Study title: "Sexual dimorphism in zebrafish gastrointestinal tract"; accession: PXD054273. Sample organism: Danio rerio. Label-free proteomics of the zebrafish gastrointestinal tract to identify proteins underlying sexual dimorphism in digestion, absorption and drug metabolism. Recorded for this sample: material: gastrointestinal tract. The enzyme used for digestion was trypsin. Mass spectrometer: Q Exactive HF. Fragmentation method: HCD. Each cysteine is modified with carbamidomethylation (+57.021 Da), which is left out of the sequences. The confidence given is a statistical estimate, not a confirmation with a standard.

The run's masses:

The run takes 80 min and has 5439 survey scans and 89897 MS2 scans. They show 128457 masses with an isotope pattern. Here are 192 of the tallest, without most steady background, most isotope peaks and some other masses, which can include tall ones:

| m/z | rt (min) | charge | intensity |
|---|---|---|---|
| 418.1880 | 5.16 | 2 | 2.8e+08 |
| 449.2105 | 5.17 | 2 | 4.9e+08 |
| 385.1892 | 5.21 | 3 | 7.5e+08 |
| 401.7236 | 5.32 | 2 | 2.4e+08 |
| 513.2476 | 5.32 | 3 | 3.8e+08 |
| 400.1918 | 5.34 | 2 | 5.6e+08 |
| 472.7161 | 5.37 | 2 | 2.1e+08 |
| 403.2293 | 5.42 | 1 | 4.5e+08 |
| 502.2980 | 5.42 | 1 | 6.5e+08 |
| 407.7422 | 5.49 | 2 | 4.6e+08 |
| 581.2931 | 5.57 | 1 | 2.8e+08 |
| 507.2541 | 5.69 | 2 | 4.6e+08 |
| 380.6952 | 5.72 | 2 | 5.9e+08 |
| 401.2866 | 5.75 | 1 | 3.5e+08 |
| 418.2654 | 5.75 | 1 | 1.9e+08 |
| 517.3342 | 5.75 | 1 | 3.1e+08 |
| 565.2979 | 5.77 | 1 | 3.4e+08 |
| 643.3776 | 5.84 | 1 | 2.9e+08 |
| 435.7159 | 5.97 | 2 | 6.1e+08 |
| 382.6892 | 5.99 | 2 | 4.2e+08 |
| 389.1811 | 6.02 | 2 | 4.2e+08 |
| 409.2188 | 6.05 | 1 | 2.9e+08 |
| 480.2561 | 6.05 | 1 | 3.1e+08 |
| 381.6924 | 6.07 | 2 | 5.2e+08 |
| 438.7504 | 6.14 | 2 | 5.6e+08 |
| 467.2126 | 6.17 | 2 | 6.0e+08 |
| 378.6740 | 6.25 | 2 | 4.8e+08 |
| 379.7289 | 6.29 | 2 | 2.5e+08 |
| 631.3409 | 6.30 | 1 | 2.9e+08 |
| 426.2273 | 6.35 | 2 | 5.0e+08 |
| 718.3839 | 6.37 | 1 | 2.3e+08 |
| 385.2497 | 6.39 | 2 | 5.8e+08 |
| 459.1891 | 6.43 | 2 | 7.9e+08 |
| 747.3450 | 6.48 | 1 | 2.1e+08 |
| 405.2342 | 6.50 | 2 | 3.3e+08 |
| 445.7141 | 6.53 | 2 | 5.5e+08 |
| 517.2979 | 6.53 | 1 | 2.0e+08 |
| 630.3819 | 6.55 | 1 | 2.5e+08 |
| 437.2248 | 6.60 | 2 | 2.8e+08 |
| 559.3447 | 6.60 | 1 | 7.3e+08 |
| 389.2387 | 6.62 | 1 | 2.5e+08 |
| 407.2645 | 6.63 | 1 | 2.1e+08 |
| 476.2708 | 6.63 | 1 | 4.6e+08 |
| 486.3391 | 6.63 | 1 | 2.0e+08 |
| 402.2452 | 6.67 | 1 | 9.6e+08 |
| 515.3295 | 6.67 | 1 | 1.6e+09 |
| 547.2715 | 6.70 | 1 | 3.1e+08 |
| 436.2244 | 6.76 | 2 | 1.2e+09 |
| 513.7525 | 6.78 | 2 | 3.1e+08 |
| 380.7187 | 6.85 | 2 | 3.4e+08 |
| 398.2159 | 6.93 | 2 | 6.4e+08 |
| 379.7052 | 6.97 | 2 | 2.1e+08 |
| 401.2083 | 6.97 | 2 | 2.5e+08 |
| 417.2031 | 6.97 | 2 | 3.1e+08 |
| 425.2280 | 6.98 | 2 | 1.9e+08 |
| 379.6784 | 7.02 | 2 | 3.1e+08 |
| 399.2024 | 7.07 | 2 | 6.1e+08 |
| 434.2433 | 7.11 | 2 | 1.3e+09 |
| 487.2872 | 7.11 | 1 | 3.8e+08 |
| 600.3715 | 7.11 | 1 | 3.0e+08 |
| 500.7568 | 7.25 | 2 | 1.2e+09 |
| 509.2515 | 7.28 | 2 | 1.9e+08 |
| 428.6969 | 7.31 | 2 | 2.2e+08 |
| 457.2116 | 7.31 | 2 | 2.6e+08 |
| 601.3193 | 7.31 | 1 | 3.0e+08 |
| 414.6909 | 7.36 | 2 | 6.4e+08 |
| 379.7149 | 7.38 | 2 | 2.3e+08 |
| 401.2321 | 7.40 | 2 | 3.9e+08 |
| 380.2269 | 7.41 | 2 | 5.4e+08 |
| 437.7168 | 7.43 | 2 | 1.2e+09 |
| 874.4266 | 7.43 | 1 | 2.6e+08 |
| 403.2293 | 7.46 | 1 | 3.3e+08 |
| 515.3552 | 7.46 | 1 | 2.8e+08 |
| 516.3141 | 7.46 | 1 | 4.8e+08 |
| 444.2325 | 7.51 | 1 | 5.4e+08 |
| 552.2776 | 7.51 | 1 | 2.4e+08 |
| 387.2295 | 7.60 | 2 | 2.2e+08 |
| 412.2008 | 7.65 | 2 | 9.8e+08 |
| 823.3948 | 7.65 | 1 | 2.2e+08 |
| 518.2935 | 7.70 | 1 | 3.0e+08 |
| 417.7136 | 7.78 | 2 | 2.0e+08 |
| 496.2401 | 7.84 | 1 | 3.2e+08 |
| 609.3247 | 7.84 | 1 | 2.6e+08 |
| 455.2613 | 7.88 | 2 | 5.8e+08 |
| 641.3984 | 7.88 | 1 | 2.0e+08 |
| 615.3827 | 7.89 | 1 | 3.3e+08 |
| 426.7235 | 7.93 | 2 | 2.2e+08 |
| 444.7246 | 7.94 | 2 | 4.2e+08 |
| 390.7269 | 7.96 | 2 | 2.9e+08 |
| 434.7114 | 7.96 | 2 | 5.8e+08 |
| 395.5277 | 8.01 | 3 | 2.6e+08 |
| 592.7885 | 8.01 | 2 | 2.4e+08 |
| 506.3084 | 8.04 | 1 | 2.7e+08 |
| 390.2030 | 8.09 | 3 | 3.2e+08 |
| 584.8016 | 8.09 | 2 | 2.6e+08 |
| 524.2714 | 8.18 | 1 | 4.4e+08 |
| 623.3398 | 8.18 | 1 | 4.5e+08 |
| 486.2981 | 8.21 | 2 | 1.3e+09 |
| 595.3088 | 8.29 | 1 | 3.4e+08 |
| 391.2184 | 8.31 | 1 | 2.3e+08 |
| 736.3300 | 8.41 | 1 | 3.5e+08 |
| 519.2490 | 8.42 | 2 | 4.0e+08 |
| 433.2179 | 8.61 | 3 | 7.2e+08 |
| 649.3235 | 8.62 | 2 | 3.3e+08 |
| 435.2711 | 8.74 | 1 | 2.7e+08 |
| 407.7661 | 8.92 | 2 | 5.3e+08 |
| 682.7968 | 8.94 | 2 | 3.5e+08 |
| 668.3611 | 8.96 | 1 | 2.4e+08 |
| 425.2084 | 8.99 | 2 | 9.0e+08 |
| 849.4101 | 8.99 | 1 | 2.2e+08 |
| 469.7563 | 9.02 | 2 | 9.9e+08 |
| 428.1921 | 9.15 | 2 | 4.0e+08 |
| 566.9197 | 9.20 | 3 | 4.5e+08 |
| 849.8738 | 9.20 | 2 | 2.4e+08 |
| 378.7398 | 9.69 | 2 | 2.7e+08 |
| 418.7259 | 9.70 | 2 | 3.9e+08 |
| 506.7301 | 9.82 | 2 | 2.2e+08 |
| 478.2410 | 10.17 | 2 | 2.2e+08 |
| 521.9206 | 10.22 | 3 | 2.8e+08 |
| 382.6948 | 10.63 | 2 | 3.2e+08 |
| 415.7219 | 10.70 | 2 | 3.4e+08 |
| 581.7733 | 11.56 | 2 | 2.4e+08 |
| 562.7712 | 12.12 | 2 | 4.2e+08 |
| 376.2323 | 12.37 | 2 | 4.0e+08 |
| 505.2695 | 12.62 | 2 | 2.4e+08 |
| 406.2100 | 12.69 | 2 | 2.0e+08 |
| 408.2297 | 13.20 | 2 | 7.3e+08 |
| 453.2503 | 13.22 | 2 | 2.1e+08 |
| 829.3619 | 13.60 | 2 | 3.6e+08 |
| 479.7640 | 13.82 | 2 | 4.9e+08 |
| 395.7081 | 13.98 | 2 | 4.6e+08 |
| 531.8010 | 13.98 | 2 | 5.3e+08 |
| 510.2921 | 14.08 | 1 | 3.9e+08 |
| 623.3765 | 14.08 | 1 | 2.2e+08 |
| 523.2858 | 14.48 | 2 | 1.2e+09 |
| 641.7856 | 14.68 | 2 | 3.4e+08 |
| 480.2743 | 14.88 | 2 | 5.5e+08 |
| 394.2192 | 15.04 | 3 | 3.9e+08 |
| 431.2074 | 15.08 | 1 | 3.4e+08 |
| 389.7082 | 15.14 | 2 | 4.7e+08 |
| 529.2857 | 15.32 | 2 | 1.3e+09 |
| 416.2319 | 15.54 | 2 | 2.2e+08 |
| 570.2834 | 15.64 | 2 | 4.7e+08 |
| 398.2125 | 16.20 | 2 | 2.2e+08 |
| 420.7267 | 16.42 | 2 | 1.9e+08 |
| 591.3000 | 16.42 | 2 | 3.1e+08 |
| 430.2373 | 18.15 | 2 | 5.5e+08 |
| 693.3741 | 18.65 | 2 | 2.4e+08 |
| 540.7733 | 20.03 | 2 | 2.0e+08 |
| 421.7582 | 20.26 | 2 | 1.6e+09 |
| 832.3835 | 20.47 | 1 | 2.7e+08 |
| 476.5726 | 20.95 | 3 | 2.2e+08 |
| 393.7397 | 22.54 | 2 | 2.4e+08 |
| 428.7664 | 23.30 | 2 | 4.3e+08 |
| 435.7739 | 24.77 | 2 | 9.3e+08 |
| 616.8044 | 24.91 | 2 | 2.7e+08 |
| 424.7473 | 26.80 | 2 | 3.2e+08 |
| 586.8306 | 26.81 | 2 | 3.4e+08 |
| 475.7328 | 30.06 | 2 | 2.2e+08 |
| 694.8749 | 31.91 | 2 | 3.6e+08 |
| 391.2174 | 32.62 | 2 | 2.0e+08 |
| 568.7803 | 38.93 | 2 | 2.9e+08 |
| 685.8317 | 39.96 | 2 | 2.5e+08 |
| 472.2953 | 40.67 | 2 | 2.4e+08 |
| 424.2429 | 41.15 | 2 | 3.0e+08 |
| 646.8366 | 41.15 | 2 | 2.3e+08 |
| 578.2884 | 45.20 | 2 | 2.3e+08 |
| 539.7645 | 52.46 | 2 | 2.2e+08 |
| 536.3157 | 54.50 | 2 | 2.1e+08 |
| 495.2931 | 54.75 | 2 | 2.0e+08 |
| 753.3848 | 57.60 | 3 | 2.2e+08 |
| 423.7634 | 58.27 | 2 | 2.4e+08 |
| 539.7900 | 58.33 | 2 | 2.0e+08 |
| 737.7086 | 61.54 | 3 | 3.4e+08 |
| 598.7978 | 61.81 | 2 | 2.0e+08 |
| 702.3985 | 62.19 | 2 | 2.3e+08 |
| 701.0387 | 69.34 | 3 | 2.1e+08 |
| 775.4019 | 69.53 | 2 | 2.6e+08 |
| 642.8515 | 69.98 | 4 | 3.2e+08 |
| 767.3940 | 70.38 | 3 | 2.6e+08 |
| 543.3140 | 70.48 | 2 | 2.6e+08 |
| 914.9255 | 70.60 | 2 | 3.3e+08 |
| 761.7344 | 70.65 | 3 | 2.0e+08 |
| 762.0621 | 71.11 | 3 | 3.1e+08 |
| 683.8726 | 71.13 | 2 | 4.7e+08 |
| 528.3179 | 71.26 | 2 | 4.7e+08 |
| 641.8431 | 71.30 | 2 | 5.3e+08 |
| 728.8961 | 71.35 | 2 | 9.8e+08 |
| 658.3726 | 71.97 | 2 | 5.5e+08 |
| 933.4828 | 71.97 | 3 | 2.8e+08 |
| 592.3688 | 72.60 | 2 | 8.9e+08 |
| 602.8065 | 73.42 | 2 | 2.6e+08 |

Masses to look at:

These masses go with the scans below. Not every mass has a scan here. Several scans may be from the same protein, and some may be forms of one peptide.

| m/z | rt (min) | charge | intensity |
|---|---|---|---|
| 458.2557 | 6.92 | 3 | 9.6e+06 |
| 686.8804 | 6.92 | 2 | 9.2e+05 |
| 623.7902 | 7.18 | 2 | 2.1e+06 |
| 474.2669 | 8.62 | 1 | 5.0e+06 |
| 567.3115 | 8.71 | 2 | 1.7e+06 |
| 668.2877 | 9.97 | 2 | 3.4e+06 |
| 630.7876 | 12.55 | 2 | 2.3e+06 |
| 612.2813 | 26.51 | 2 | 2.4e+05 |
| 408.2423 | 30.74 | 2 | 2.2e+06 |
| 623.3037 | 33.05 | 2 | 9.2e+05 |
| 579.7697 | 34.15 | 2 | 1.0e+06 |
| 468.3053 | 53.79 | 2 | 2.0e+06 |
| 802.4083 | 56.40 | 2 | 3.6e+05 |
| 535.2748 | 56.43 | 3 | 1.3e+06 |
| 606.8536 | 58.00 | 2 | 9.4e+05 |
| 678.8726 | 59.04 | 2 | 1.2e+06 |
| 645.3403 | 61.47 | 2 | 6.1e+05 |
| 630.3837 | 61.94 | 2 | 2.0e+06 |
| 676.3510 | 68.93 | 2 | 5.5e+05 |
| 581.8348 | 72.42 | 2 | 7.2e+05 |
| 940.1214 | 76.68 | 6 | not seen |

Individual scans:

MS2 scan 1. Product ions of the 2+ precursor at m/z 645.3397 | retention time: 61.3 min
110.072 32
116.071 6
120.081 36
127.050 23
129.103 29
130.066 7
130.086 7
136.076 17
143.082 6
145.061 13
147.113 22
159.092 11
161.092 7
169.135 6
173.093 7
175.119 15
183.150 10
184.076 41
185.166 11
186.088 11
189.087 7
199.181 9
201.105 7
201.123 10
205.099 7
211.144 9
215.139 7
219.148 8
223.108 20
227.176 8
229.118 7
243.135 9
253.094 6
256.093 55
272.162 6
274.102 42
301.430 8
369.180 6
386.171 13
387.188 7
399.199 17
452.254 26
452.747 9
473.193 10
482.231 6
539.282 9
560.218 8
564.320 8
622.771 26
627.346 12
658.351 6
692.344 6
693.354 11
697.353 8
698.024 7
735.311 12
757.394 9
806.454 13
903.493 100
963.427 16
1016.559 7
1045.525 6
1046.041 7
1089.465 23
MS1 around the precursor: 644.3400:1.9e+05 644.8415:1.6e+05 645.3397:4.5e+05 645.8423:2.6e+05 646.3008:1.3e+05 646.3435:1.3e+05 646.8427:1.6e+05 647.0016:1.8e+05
Candidates:
- GSELPLEQAFAK (prob. 0.99)
Assigned peaks:
  147.11 y1+
  564.32 y5+
  693.35 y6+
  806.45 y7+
  903.49 y8+
  452.25 y8++
  1016.56 y9+
  145.06 b2+
  274.10 b3+
  387.19 b4+
  129.10 y1-H2O+
  130.09 y1-NH3+
  201.12 y2-NH3+
  127.05 b2-H2O+
  256.09 b3-H2O+
  369.18 b4-H2O+
  183.15 internal-LP-CO
  211.14 internal-LP
  215.14 internal-EL-CO
  243.14 internal-EL
  539.28 internal-PLEQA
  120.08 imm F

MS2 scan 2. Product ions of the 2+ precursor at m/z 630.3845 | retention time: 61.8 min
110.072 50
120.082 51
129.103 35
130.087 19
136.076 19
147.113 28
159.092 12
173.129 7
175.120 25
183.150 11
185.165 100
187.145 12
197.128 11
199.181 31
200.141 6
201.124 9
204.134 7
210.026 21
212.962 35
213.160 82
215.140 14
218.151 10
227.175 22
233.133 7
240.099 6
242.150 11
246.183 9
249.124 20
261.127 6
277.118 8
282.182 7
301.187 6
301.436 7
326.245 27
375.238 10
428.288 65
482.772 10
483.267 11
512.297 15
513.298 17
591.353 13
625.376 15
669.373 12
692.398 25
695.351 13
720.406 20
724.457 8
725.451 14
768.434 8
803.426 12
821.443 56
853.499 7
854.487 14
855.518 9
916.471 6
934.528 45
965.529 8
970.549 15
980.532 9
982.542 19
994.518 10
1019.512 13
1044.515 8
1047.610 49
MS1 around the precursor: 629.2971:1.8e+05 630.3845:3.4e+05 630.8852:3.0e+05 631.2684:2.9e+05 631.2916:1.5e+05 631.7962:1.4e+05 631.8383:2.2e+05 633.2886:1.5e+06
Candidates:
- VILLETYPIAK (prob. 0.99)
Assigned peaks:
  147.11 y1+
  218.15 y2+
  428.29 y4+
  591.35 y5+
  692.40 y6+
  821.44 y7+
  934.53 y8+
  1047.61 y9+
  213.16 b2+
  326.25 b3+
  129.10 y1-H2O+
  130.09 y1-NH3+
  200.14 y2-H2O+
  201.12 y2-NH3+
  803.43 y7-H2O+
  185.17 a2+
  199.18 internal-IL-CO
  227.18 internal-IL
  282.18 internal-PIA
  136.08 imm Y

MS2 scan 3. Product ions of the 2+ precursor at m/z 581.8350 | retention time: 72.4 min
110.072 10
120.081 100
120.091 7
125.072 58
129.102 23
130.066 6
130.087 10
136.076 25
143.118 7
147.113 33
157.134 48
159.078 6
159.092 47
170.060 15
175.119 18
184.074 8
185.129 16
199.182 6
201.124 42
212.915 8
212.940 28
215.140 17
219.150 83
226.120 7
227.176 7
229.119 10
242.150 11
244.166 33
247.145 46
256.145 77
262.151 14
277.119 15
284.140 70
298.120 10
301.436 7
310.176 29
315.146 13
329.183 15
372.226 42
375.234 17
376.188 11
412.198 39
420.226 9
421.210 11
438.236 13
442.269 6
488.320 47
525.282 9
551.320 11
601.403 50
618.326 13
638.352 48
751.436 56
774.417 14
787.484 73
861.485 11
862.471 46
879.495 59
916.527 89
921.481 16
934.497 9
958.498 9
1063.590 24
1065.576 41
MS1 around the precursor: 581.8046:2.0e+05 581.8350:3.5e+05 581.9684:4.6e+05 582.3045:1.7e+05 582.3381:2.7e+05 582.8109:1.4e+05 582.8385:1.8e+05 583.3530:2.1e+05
Candidates:
- VFEWIIISR (prob. 0.99)
Assigned peaks:
  175.12 y1+
  262.15 y2+
  375.23 y3+
  488.32 y4+
  601.40 y5+
  787.48 y6+
  916.53 y7+
  1063.59 y8+
  247.15 b2+
  376.19 b3+
  219.15 a2+
  120.08 imm F
  159.09 imm W

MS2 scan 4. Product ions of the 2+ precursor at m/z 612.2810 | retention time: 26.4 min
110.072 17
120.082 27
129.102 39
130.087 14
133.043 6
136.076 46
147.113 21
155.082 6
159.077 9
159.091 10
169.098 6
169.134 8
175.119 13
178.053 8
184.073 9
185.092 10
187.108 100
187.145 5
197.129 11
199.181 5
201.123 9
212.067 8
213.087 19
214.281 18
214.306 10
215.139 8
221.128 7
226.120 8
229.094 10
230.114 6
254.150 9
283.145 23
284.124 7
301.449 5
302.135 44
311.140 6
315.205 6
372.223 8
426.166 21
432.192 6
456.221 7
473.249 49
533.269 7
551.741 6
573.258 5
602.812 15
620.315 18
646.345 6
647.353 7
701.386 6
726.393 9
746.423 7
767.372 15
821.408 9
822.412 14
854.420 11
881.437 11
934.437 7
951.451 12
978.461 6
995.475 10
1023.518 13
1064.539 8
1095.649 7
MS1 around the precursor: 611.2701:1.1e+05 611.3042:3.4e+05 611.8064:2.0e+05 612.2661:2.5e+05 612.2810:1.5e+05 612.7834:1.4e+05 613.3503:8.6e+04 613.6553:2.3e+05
Candidates:
- NNNNFFPSNR (prob. 0.99)
Assigned peaks:
  175.12 y1+
  473.25 y4+
  620.32 y5+
  767.37 y6+
  881.44 y7+
  995.48 y8+
  229.09 b2+
  456.22 y4-NH3+
  978.46 y8-NH3+
  212.07 b2-NH3+
  120.08 imm F

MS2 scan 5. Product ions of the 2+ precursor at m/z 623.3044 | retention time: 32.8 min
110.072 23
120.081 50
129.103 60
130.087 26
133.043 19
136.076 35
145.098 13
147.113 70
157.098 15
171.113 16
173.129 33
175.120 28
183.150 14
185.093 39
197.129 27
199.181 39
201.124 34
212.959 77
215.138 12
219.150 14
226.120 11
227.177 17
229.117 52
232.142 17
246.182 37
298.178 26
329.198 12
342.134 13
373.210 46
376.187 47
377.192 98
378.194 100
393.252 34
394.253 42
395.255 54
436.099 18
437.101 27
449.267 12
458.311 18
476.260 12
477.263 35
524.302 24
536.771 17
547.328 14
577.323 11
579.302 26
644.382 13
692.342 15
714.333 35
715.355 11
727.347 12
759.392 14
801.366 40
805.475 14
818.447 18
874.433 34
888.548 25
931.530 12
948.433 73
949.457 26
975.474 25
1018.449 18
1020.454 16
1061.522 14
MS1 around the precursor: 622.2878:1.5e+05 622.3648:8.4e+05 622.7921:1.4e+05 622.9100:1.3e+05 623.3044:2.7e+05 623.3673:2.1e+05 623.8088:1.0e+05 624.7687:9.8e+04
Candidates:
- SPIFSPEDPEK (prob. 0.99)
Assigned peaks:
  147.11 y1+
  373.21 y3+
  714.33 y6+
  801.37 y7+
  948.43 y8+
  1061.52 y9+
  185.09 b2+
  298.18 b3+
  129.10 y1-H2O+
  130.09 y1-NH3+
  157.10 a2+
  342.13 internal-PED
  120.08 imm F

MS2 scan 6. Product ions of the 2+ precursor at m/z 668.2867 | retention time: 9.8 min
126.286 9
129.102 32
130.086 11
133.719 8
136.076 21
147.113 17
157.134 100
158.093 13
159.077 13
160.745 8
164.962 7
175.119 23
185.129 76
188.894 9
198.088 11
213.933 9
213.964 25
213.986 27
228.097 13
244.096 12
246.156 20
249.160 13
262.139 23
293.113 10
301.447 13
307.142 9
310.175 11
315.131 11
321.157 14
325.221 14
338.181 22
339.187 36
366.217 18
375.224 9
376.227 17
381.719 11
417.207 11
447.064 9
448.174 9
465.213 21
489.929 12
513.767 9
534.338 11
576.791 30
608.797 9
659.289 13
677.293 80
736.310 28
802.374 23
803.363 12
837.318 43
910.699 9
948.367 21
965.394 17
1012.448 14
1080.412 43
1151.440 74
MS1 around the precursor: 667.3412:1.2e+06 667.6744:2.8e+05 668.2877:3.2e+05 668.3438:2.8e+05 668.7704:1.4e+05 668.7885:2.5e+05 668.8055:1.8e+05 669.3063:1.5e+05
Candidates:
- AIADQCPDSACK (prob. 0.99)
Assigned peaks:
  147.11 y1+
  307.14 y2+
  465.21 y4+
  677.29 y6+
  837.32 y7+
  965.39 y8+
  1080.41 y9+
  1151.44 y10+
  185.13 b2+
  659.29 b6+
  129.10 y1-H2O+
  130.09 y1-NH3+
  948.37 y8-NH3+
  157.13 a2+
  159.08 internal-SA
  315.13 internal-ADQ

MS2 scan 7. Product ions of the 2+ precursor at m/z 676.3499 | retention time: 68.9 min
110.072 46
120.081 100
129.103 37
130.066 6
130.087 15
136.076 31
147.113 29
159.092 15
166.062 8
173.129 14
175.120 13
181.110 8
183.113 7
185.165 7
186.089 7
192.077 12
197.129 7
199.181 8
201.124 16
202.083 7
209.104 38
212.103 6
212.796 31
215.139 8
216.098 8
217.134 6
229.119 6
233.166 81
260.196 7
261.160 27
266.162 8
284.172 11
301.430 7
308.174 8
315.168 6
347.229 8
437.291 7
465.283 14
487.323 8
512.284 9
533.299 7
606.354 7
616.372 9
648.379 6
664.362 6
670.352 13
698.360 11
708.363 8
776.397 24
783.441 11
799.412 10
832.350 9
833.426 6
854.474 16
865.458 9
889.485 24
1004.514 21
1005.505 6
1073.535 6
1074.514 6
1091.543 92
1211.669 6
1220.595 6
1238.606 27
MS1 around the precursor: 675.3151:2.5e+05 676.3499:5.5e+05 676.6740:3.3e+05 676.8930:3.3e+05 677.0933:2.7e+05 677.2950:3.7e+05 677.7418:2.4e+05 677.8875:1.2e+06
Candidates:
- IFSDLCENLLK (prob. 0.99)
Assigned peaks:
  147.11 y1+
  260.20 y2+
  487.32 y4+
  616.37 y5+
  776.40 y6+
  889.49 y7+
  1004.51 y8+
  1091.54 y9+
  1238.61 y10+
  261.16 b2+
  129.10 y1-H2O+
  130.09 y1-NH3+
  1073.54 y9-H2O+
  1074.51 y9-NH3+
  1220.60 y10-H2O+
  233.17 a2+
  201.12 internal-DL-CO
  229.12 internal-DL
  120.08 imm F

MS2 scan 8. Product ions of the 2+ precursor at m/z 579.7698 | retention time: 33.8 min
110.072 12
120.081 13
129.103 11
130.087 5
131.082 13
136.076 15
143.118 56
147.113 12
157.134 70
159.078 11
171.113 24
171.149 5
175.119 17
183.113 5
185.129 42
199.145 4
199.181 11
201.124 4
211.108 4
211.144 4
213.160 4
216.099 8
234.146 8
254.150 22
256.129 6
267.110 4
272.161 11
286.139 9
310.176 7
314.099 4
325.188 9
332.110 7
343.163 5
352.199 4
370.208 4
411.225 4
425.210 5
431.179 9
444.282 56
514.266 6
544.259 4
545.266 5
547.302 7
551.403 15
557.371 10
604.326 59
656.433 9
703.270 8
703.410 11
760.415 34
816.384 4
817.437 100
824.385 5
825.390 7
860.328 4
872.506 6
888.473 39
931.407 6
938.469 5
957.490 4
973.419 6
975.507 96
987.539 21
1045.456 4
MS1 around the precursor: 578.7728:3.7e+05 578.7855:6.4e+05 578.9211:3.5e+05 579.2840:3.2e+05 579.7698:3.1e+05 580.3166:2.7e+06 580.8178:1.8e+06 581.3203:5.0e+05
Candidates:
- LNDIYDDYK (prob. 0.90)
Assigned peaks:
  147.11 y1+
  310.18 y2+
  425.21 y3+
  816.38 y6+
  931.41 y7+
  1045.46 y8+
  343.16 b3+
  129.10 y1-H2O+
  130.09 y1-NH3+
  211.11 b2-NH3+
  136.08 imm Y
Probably co-isolated: ALSAGGVGCIVR (2+), giving y1+ 175.12, b2+ 185.13, b3+ 272.16, y4+ 547.30, y5+ 604.33, y7+ 760.42, y8+ 817.44, y9+ 888.47, y10+ 975.51

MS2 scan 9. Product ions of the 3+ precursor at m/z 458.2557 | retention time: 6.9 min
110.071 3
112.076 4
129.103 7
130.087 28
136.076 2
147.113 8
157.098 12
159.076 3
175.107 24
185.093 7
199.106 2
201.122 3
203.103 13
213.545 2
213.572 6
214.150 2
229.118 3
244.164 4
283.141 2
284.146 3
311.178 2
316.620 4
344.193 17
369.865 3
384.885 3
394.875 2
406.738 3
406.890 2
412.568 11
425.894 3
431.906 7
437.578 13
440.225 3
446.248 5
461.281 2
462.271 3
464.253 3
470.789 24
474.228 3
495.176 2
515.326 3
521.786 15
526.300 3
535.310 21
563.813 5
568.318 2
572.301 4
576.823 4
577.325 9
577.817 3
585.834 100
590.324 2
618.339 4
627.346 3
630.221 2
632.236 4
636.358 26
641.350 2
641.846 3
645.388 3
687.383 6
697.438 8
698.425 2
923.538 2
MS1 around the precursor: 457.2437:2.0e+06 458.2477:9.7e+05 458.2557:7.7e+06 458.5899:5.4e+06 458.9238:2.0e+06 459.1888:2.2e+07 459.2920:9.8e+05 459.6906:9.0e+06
Candidates:
- TTTESRPTVRPK (prob. 0.99)
Assigned peaks:
  147.11 y1+
  244.16 y2+
  697.44 y6+
  470.79 y8++
  535.31 y9++
  585.83 y10++
  636.36 y11++
  203.10 b2+
  129.10 y1-H2O+
  130.09 y1-NH3+
  923.54 y8-NH3+
  462.27 y8-NH3++
  526.30 y9-H2O++
  576.82 y10-H2O++
  577.33 y10-NH3++
  627.35 y11-H2O++
  185.09 b2-H2O+
  175.11 a2+
  199.11 internal-PT
  201.12 internal-TV
  474.23 internal-TESR

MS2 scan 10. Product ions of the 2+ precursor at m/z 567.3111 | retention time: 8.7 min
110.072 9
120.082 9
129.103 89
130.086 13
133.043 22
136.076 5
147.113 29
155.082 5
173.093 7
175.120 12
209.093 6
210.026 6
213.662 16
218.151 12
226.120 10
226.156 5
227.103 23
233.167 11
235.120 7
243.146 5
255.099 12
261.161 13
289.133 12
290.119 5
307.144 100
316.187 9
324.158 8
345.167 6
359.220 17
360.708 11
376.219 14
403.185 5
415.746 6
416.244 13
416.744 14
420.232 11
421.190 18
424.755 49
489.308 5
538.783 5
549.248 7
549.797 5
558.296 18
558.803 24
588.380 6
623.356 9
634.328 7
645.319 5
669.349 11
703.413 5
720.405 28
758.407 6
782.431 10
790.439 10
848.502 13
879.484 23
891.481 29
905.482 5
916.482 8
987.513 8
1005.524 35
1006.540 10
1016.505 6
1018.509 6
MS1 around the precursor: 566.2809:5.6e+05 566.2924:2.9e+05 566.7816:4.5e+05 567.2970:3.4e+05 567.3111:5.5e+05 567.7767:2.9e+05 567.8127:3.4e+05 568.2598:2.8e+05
Candidates:
- KNTSDVISAAK (prob. 0.99)
Assigned peaks:
  147.11 y1+
  218.15 y2+
  376.22 y4+
  489.31 y5+
  588.38 y6+
  790.44 y8+
  891.48 y9+
  1005.52 y10+
  243.15 b2+
  645.32 b6+
  758.41 b7+
  916.48 b9+
  987.51 b10+
  129.10 y1-H2O+
  130.09 y1-NH3+
  226.12 b2-NH3+
  558.80 precursor-NH3++
  403.19 internal-TSDV

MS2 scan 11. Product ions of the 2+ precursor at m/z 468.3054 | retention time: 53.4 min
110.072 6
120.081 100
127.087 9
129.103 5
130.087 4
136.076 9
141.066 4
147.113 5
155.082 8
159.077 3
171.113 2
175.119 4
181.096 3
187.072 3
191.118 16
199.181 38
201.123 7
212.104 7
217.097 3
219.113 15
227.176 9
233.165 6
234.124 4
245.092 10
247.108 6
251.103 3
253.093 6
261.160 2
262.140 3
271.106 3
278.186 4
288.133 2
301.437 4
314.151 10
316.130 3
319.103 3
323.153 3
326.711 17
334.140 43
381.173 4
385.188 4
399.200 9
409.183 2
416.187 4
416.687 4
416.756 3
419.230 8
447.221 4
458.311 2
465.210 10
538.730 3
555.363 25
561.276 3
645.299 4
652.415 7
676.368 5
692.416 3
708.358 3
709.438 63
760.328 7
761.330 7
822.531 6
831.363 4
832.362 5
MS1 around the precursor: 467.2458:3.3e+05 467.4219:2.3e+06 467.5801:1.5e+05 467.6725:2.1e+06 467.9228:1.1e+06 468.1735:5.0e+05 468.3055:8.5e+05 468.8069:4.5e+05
Candidates:
- LLGPPLLGR (prob. 0.99)
Assigned peaks:
  175.12 y1+
  458.31 y4+
  555.36 y5+
  278.19 y5++
  652.42 y6+
  326.71 y6++
  709.44 y7+
  822.53 y8+
  227.18 b2+
  692.42 y7-NH3+
  199.18 a2+

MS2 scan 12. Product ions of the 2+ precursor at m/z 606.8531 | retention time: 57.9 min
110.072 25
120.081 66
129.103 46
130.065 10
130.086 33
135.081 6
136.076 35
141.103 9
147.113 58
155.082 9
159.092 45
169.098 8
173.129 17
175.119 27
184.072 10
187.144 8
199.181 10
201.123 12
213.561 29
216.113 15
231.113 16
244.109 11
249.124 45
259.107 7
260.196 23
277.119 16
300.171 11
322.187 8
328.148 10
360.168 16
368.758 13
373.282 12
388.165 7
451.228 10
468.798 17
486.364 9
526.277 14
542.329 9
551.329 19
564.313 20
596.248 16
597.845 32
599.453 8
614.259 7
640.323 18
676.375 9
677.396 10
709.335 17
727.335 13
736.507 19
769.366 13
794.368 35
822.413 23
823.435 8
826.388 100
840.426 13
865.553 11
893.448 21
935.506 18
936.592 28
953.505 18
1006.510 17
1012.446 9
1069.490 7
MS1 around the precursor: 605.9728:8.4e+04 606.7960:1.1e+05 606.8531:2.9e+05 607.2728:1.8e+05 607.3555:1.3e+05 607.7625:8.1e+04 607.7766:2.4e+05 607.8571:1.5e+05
Candidates:
- EFAEHILLLK (prob. 0.99)
Assigned peaks:
  147.11 y1+
  260.20 y2+
  373.28 y3+
  486.36 y4+
  599.45 y5+
  736.51 y6+
  368.76 y6++
  865.55 y7+
  936.59 y8+
  468.80 y8++
  542.33 y9++
  277.12 b2+
  614.26 b5+
  727.34 b6+
  840.43 b7+
  953.51 b8+
  129.10 y1-H2O+
  130.09 y1-NH3+
  259.11 b2-H2O+
  596.25 b5-H2O+
  709.34 b6-H2O+
  822.41 b7-H2O+
  935.51 b8-H2O+
  249.12 a2+
  597.85 precursor-H2O++
  451.23 internal-AEHI
  110.07 imm H
  120.08 imm F

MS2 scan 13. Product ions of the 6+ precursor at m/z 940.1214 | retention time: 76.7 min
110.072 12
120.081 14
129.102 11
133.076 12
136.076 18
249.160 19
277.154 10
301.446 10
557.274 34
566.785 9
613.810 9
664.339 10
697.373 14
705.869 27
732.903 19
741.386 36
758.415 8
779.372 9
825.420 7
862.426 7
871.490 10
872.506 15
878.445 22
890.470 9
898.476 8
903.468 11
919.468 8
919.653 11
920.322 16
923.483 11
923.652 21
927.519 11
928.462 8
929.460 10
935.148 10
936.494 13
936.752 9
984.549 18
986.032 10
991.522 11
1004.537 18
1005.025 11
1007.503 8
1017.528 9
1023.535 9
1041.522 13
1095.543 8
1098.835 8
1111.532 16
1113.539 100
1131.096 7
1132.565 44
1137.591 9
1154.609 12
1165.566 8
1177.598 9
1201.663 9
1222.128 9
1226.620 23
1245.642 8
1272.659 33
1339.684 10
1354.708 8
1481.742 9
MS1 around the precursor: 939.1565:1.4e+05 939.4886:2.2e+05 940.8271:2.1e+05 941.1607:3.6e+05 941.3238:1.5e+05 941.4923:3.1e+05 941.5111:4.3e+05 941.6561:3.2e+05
Candidates: no peptide assigned

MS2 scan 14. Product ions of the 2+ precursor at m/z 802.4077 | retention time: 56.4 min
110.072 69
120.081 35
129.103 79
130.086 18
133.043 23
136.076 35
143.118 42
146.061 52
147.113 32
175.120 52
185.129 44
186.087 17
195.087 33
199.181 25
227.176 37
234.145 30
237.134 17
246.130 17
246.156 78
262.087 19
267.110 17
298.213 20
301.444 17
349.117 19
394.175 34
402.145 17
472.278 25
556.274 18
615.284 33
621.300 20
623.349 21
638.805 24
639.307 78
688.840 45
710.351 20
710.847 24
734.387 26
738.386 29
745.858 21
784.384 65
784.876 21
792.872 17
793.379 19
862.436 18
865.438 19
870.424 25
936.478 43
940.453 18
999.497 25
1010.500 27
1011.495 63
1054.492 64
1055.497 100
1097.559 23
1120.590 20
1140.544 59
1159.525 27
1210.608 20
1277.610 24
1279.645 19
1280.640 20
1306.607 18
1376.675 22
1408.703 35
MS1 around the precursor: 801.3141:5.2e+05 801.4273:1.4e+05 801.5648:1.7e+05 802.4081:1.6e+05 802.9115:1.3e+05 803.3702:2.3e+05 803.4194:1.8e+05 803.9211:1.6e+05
Candidates:
- IALFCHQLNICSK (prob. 0.99)
Assigned peaks:
  147.11 y1+
  234.15 y2+
  394.18 y3+
  621.30 y5+
  734.39 y6+
  862.44 y7+
  999.50 y8+
  1159.53 y9+
  1306.61 y10+
  710.35 y11++
  745.86 y12++
  185.13 b2+
  298.21 b3+
  870.42 b7+
  1097.56 b9+
  129.10 y1-H2O+
  130.09 y1-NH3+
  110.07 imm H
  120.08 imm F
  133.04 imm C(cam)
  710.85 y11++ iso1

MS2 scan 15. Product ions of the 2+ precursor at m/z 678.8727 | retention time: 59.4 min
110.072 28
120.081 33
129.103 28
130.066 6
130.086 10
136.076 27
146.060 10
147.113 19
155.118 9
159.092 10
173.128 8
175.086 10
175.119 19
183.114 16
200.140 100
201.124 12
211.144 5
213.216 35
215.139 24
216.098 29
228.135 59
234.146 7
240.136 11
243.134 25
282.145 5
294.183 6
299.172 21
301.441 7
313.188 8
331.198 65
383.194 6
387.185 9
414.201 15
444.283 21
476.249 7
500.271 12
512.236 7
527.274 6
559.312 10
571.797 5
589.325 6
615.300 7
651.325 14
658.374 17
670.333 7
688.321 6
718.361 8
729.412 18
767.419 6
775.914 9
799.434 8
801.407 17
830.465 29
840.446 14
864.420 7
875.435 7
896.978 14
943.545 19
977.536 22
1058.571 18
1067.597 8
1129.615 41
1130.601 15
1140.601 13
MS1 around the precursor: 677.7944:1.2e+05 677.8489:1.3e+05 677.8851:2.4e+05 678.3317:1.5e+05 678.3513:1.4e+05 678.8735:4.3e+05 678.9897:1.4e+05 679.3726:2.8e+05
Candidates:
- NLADLTAVDIPSK (prob. 0.99)
Assigned peaks:
  147.11 y1+
  234.15 y2+
  331.20 y3+
  444.28 y4+
  559.31 y5+
  658.37 y6+
  729.41 y7+
  830.47 y8+
  943.55 y9+
  1058.57 y10+
  1129.62 y11+
  228.14 b2+
  299.17 b3+
  414.20 b4+
  129.10 y1-H2O+
  130.09 y1-NH3+
  313.19 y3-H2O+
  282.15 b3-NH3+
  200.14 a2+
  211.14 internal-IP
  215.14 internal-LT
  387.19 internal-TAVD

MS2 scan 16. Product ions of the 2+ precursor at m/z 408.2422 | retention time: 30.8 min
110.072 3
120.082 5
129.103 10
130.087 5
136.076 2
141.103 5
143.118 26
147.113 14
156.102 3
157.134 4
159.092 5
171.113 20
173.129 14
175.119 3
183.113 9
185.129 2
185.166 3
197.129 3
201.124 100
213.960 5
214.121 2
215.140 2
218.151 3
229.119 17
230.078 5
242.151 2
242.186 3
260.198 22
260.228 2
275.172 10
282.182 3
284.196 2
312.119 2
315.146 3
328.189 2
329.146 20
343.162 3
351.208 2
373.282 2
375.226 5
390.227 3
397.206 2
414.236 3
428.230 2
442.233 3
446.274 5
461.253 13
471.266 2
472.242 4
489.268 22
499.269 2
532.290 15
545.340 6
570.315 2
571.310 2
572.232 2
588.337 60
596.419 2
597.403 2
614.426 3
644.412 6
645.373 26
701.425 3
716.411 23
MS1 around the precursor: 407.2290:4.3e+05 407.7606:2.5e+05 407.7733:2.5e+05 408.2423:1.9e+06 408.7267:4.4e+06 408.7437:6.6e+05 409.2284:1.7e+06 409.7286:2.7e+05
Candidates:
- VALAWGAK (prob. 0.99)
Assigned peaks:
  147.11 y1+
  218.15 y2+
  275.17 y3+
  461.25 y4+
  532.29 y5+
  645.37 y6+
  716.41 y7+
  171.11 b2+
  284.20 b3+
  129.10 y1-H2O+
  130.09 y1-NH3+
  201.12 y2-NH3+
  143.12 a2+
  157.13 internal-AL-CO
  185.13 internal-AL
  315.15 internal-AWG
  428.23 internal-LAWG
  159.09 imm W

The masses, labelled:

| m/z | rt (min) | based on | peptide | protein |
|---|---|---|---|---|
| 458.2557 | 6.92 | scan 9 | TTTESRPTVRPK | ndufs3 |
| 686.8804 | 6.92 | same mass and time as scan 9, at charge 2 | TTTESRPTVRPK | ndufs3 |
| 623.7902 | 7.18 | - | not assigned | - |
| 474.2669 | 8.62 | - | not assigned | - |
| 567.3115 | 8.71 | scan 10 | KNTSDVISAAK | ctnna1 |
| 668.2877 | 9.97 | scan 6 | AIADQCPDSACK | ctnna1 |
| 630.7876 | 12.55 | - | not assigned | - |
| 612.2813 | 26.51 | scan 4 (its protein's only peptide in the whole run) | NNNNFFPSNR | ceacam1 (rests on one peptide) |
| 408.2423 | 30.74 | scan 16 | VALAWGAK | cmasa |
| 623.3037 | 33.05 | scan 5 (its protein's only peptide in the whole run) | SPIFSPEDPEK | Uncharacterized protein isoform X1 (A0A0R4IAN7) (rests on one peptide) |
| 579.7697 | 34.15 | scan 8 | LNDIYDDYK | slc16a1b |
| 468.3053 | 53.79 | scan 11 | LLGPPLLGR | slc16a1b |
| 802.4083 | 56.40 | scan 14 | IALFCHQLNICSK | ctnna1 |
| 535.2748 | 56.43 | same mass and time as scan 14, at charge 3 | IALFCHQLNICSK | ctnna1 |
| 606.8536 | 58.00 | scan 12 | EFAEHILLLK | cmasa |
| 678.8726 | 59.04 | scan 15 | NLADLTAVDIPSK | ndufs3 |
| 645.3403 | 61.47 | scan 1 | GSELPLEQAFAK | sacm1la |
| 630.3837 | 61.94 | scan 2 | VILLETYPIAK | cmasa |
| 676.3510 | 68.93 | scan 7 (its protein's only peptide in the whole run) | IFSDLCENLLK | c2cd5 (rests on one peptide) |
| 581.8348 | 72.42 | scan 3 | VFEWIIISR | sacm1la |
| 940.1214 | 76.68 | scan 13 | not assigned | - |

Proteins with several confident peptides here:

- Scans 1 and 3: 2 peptides of Phosphatidylinositol-3-phosphatase SAC1-A (sacm1la, A4VCH0). These scans cover residues 204-212 and 311-322 of its 586 residues.
- Scans 2, 12 and 16: 3 peptides of N-acylneuraminate cytidylyltransferase A (cmasa, Q0E671). These scans cover residues 86-93, 307-317 and 404-413 of its 430 residues.
- Scans 6, 10 and 14: 3 peptides of Catenin alpha-1 (ctnna1, Q9PVF8). These scans cover residues 737-747, 762-773 and 783-795 of its 907 residues.
- Scans 8 and 11: 2 peptides of Monocarboxylate transporter 1b isoform X1 (slc16a1b, A0AC58G6H7). These scans cover residues 379-396 of its 461 residues.
- Scans 9 and 15: 2 peptides of NADH dehydrogenase [ubiquinone] iron-sulfur protein 3, mitochondrial (ndufs3, Q566S4). These scans cover residues 32-43 and 103-115 of its 255 residues.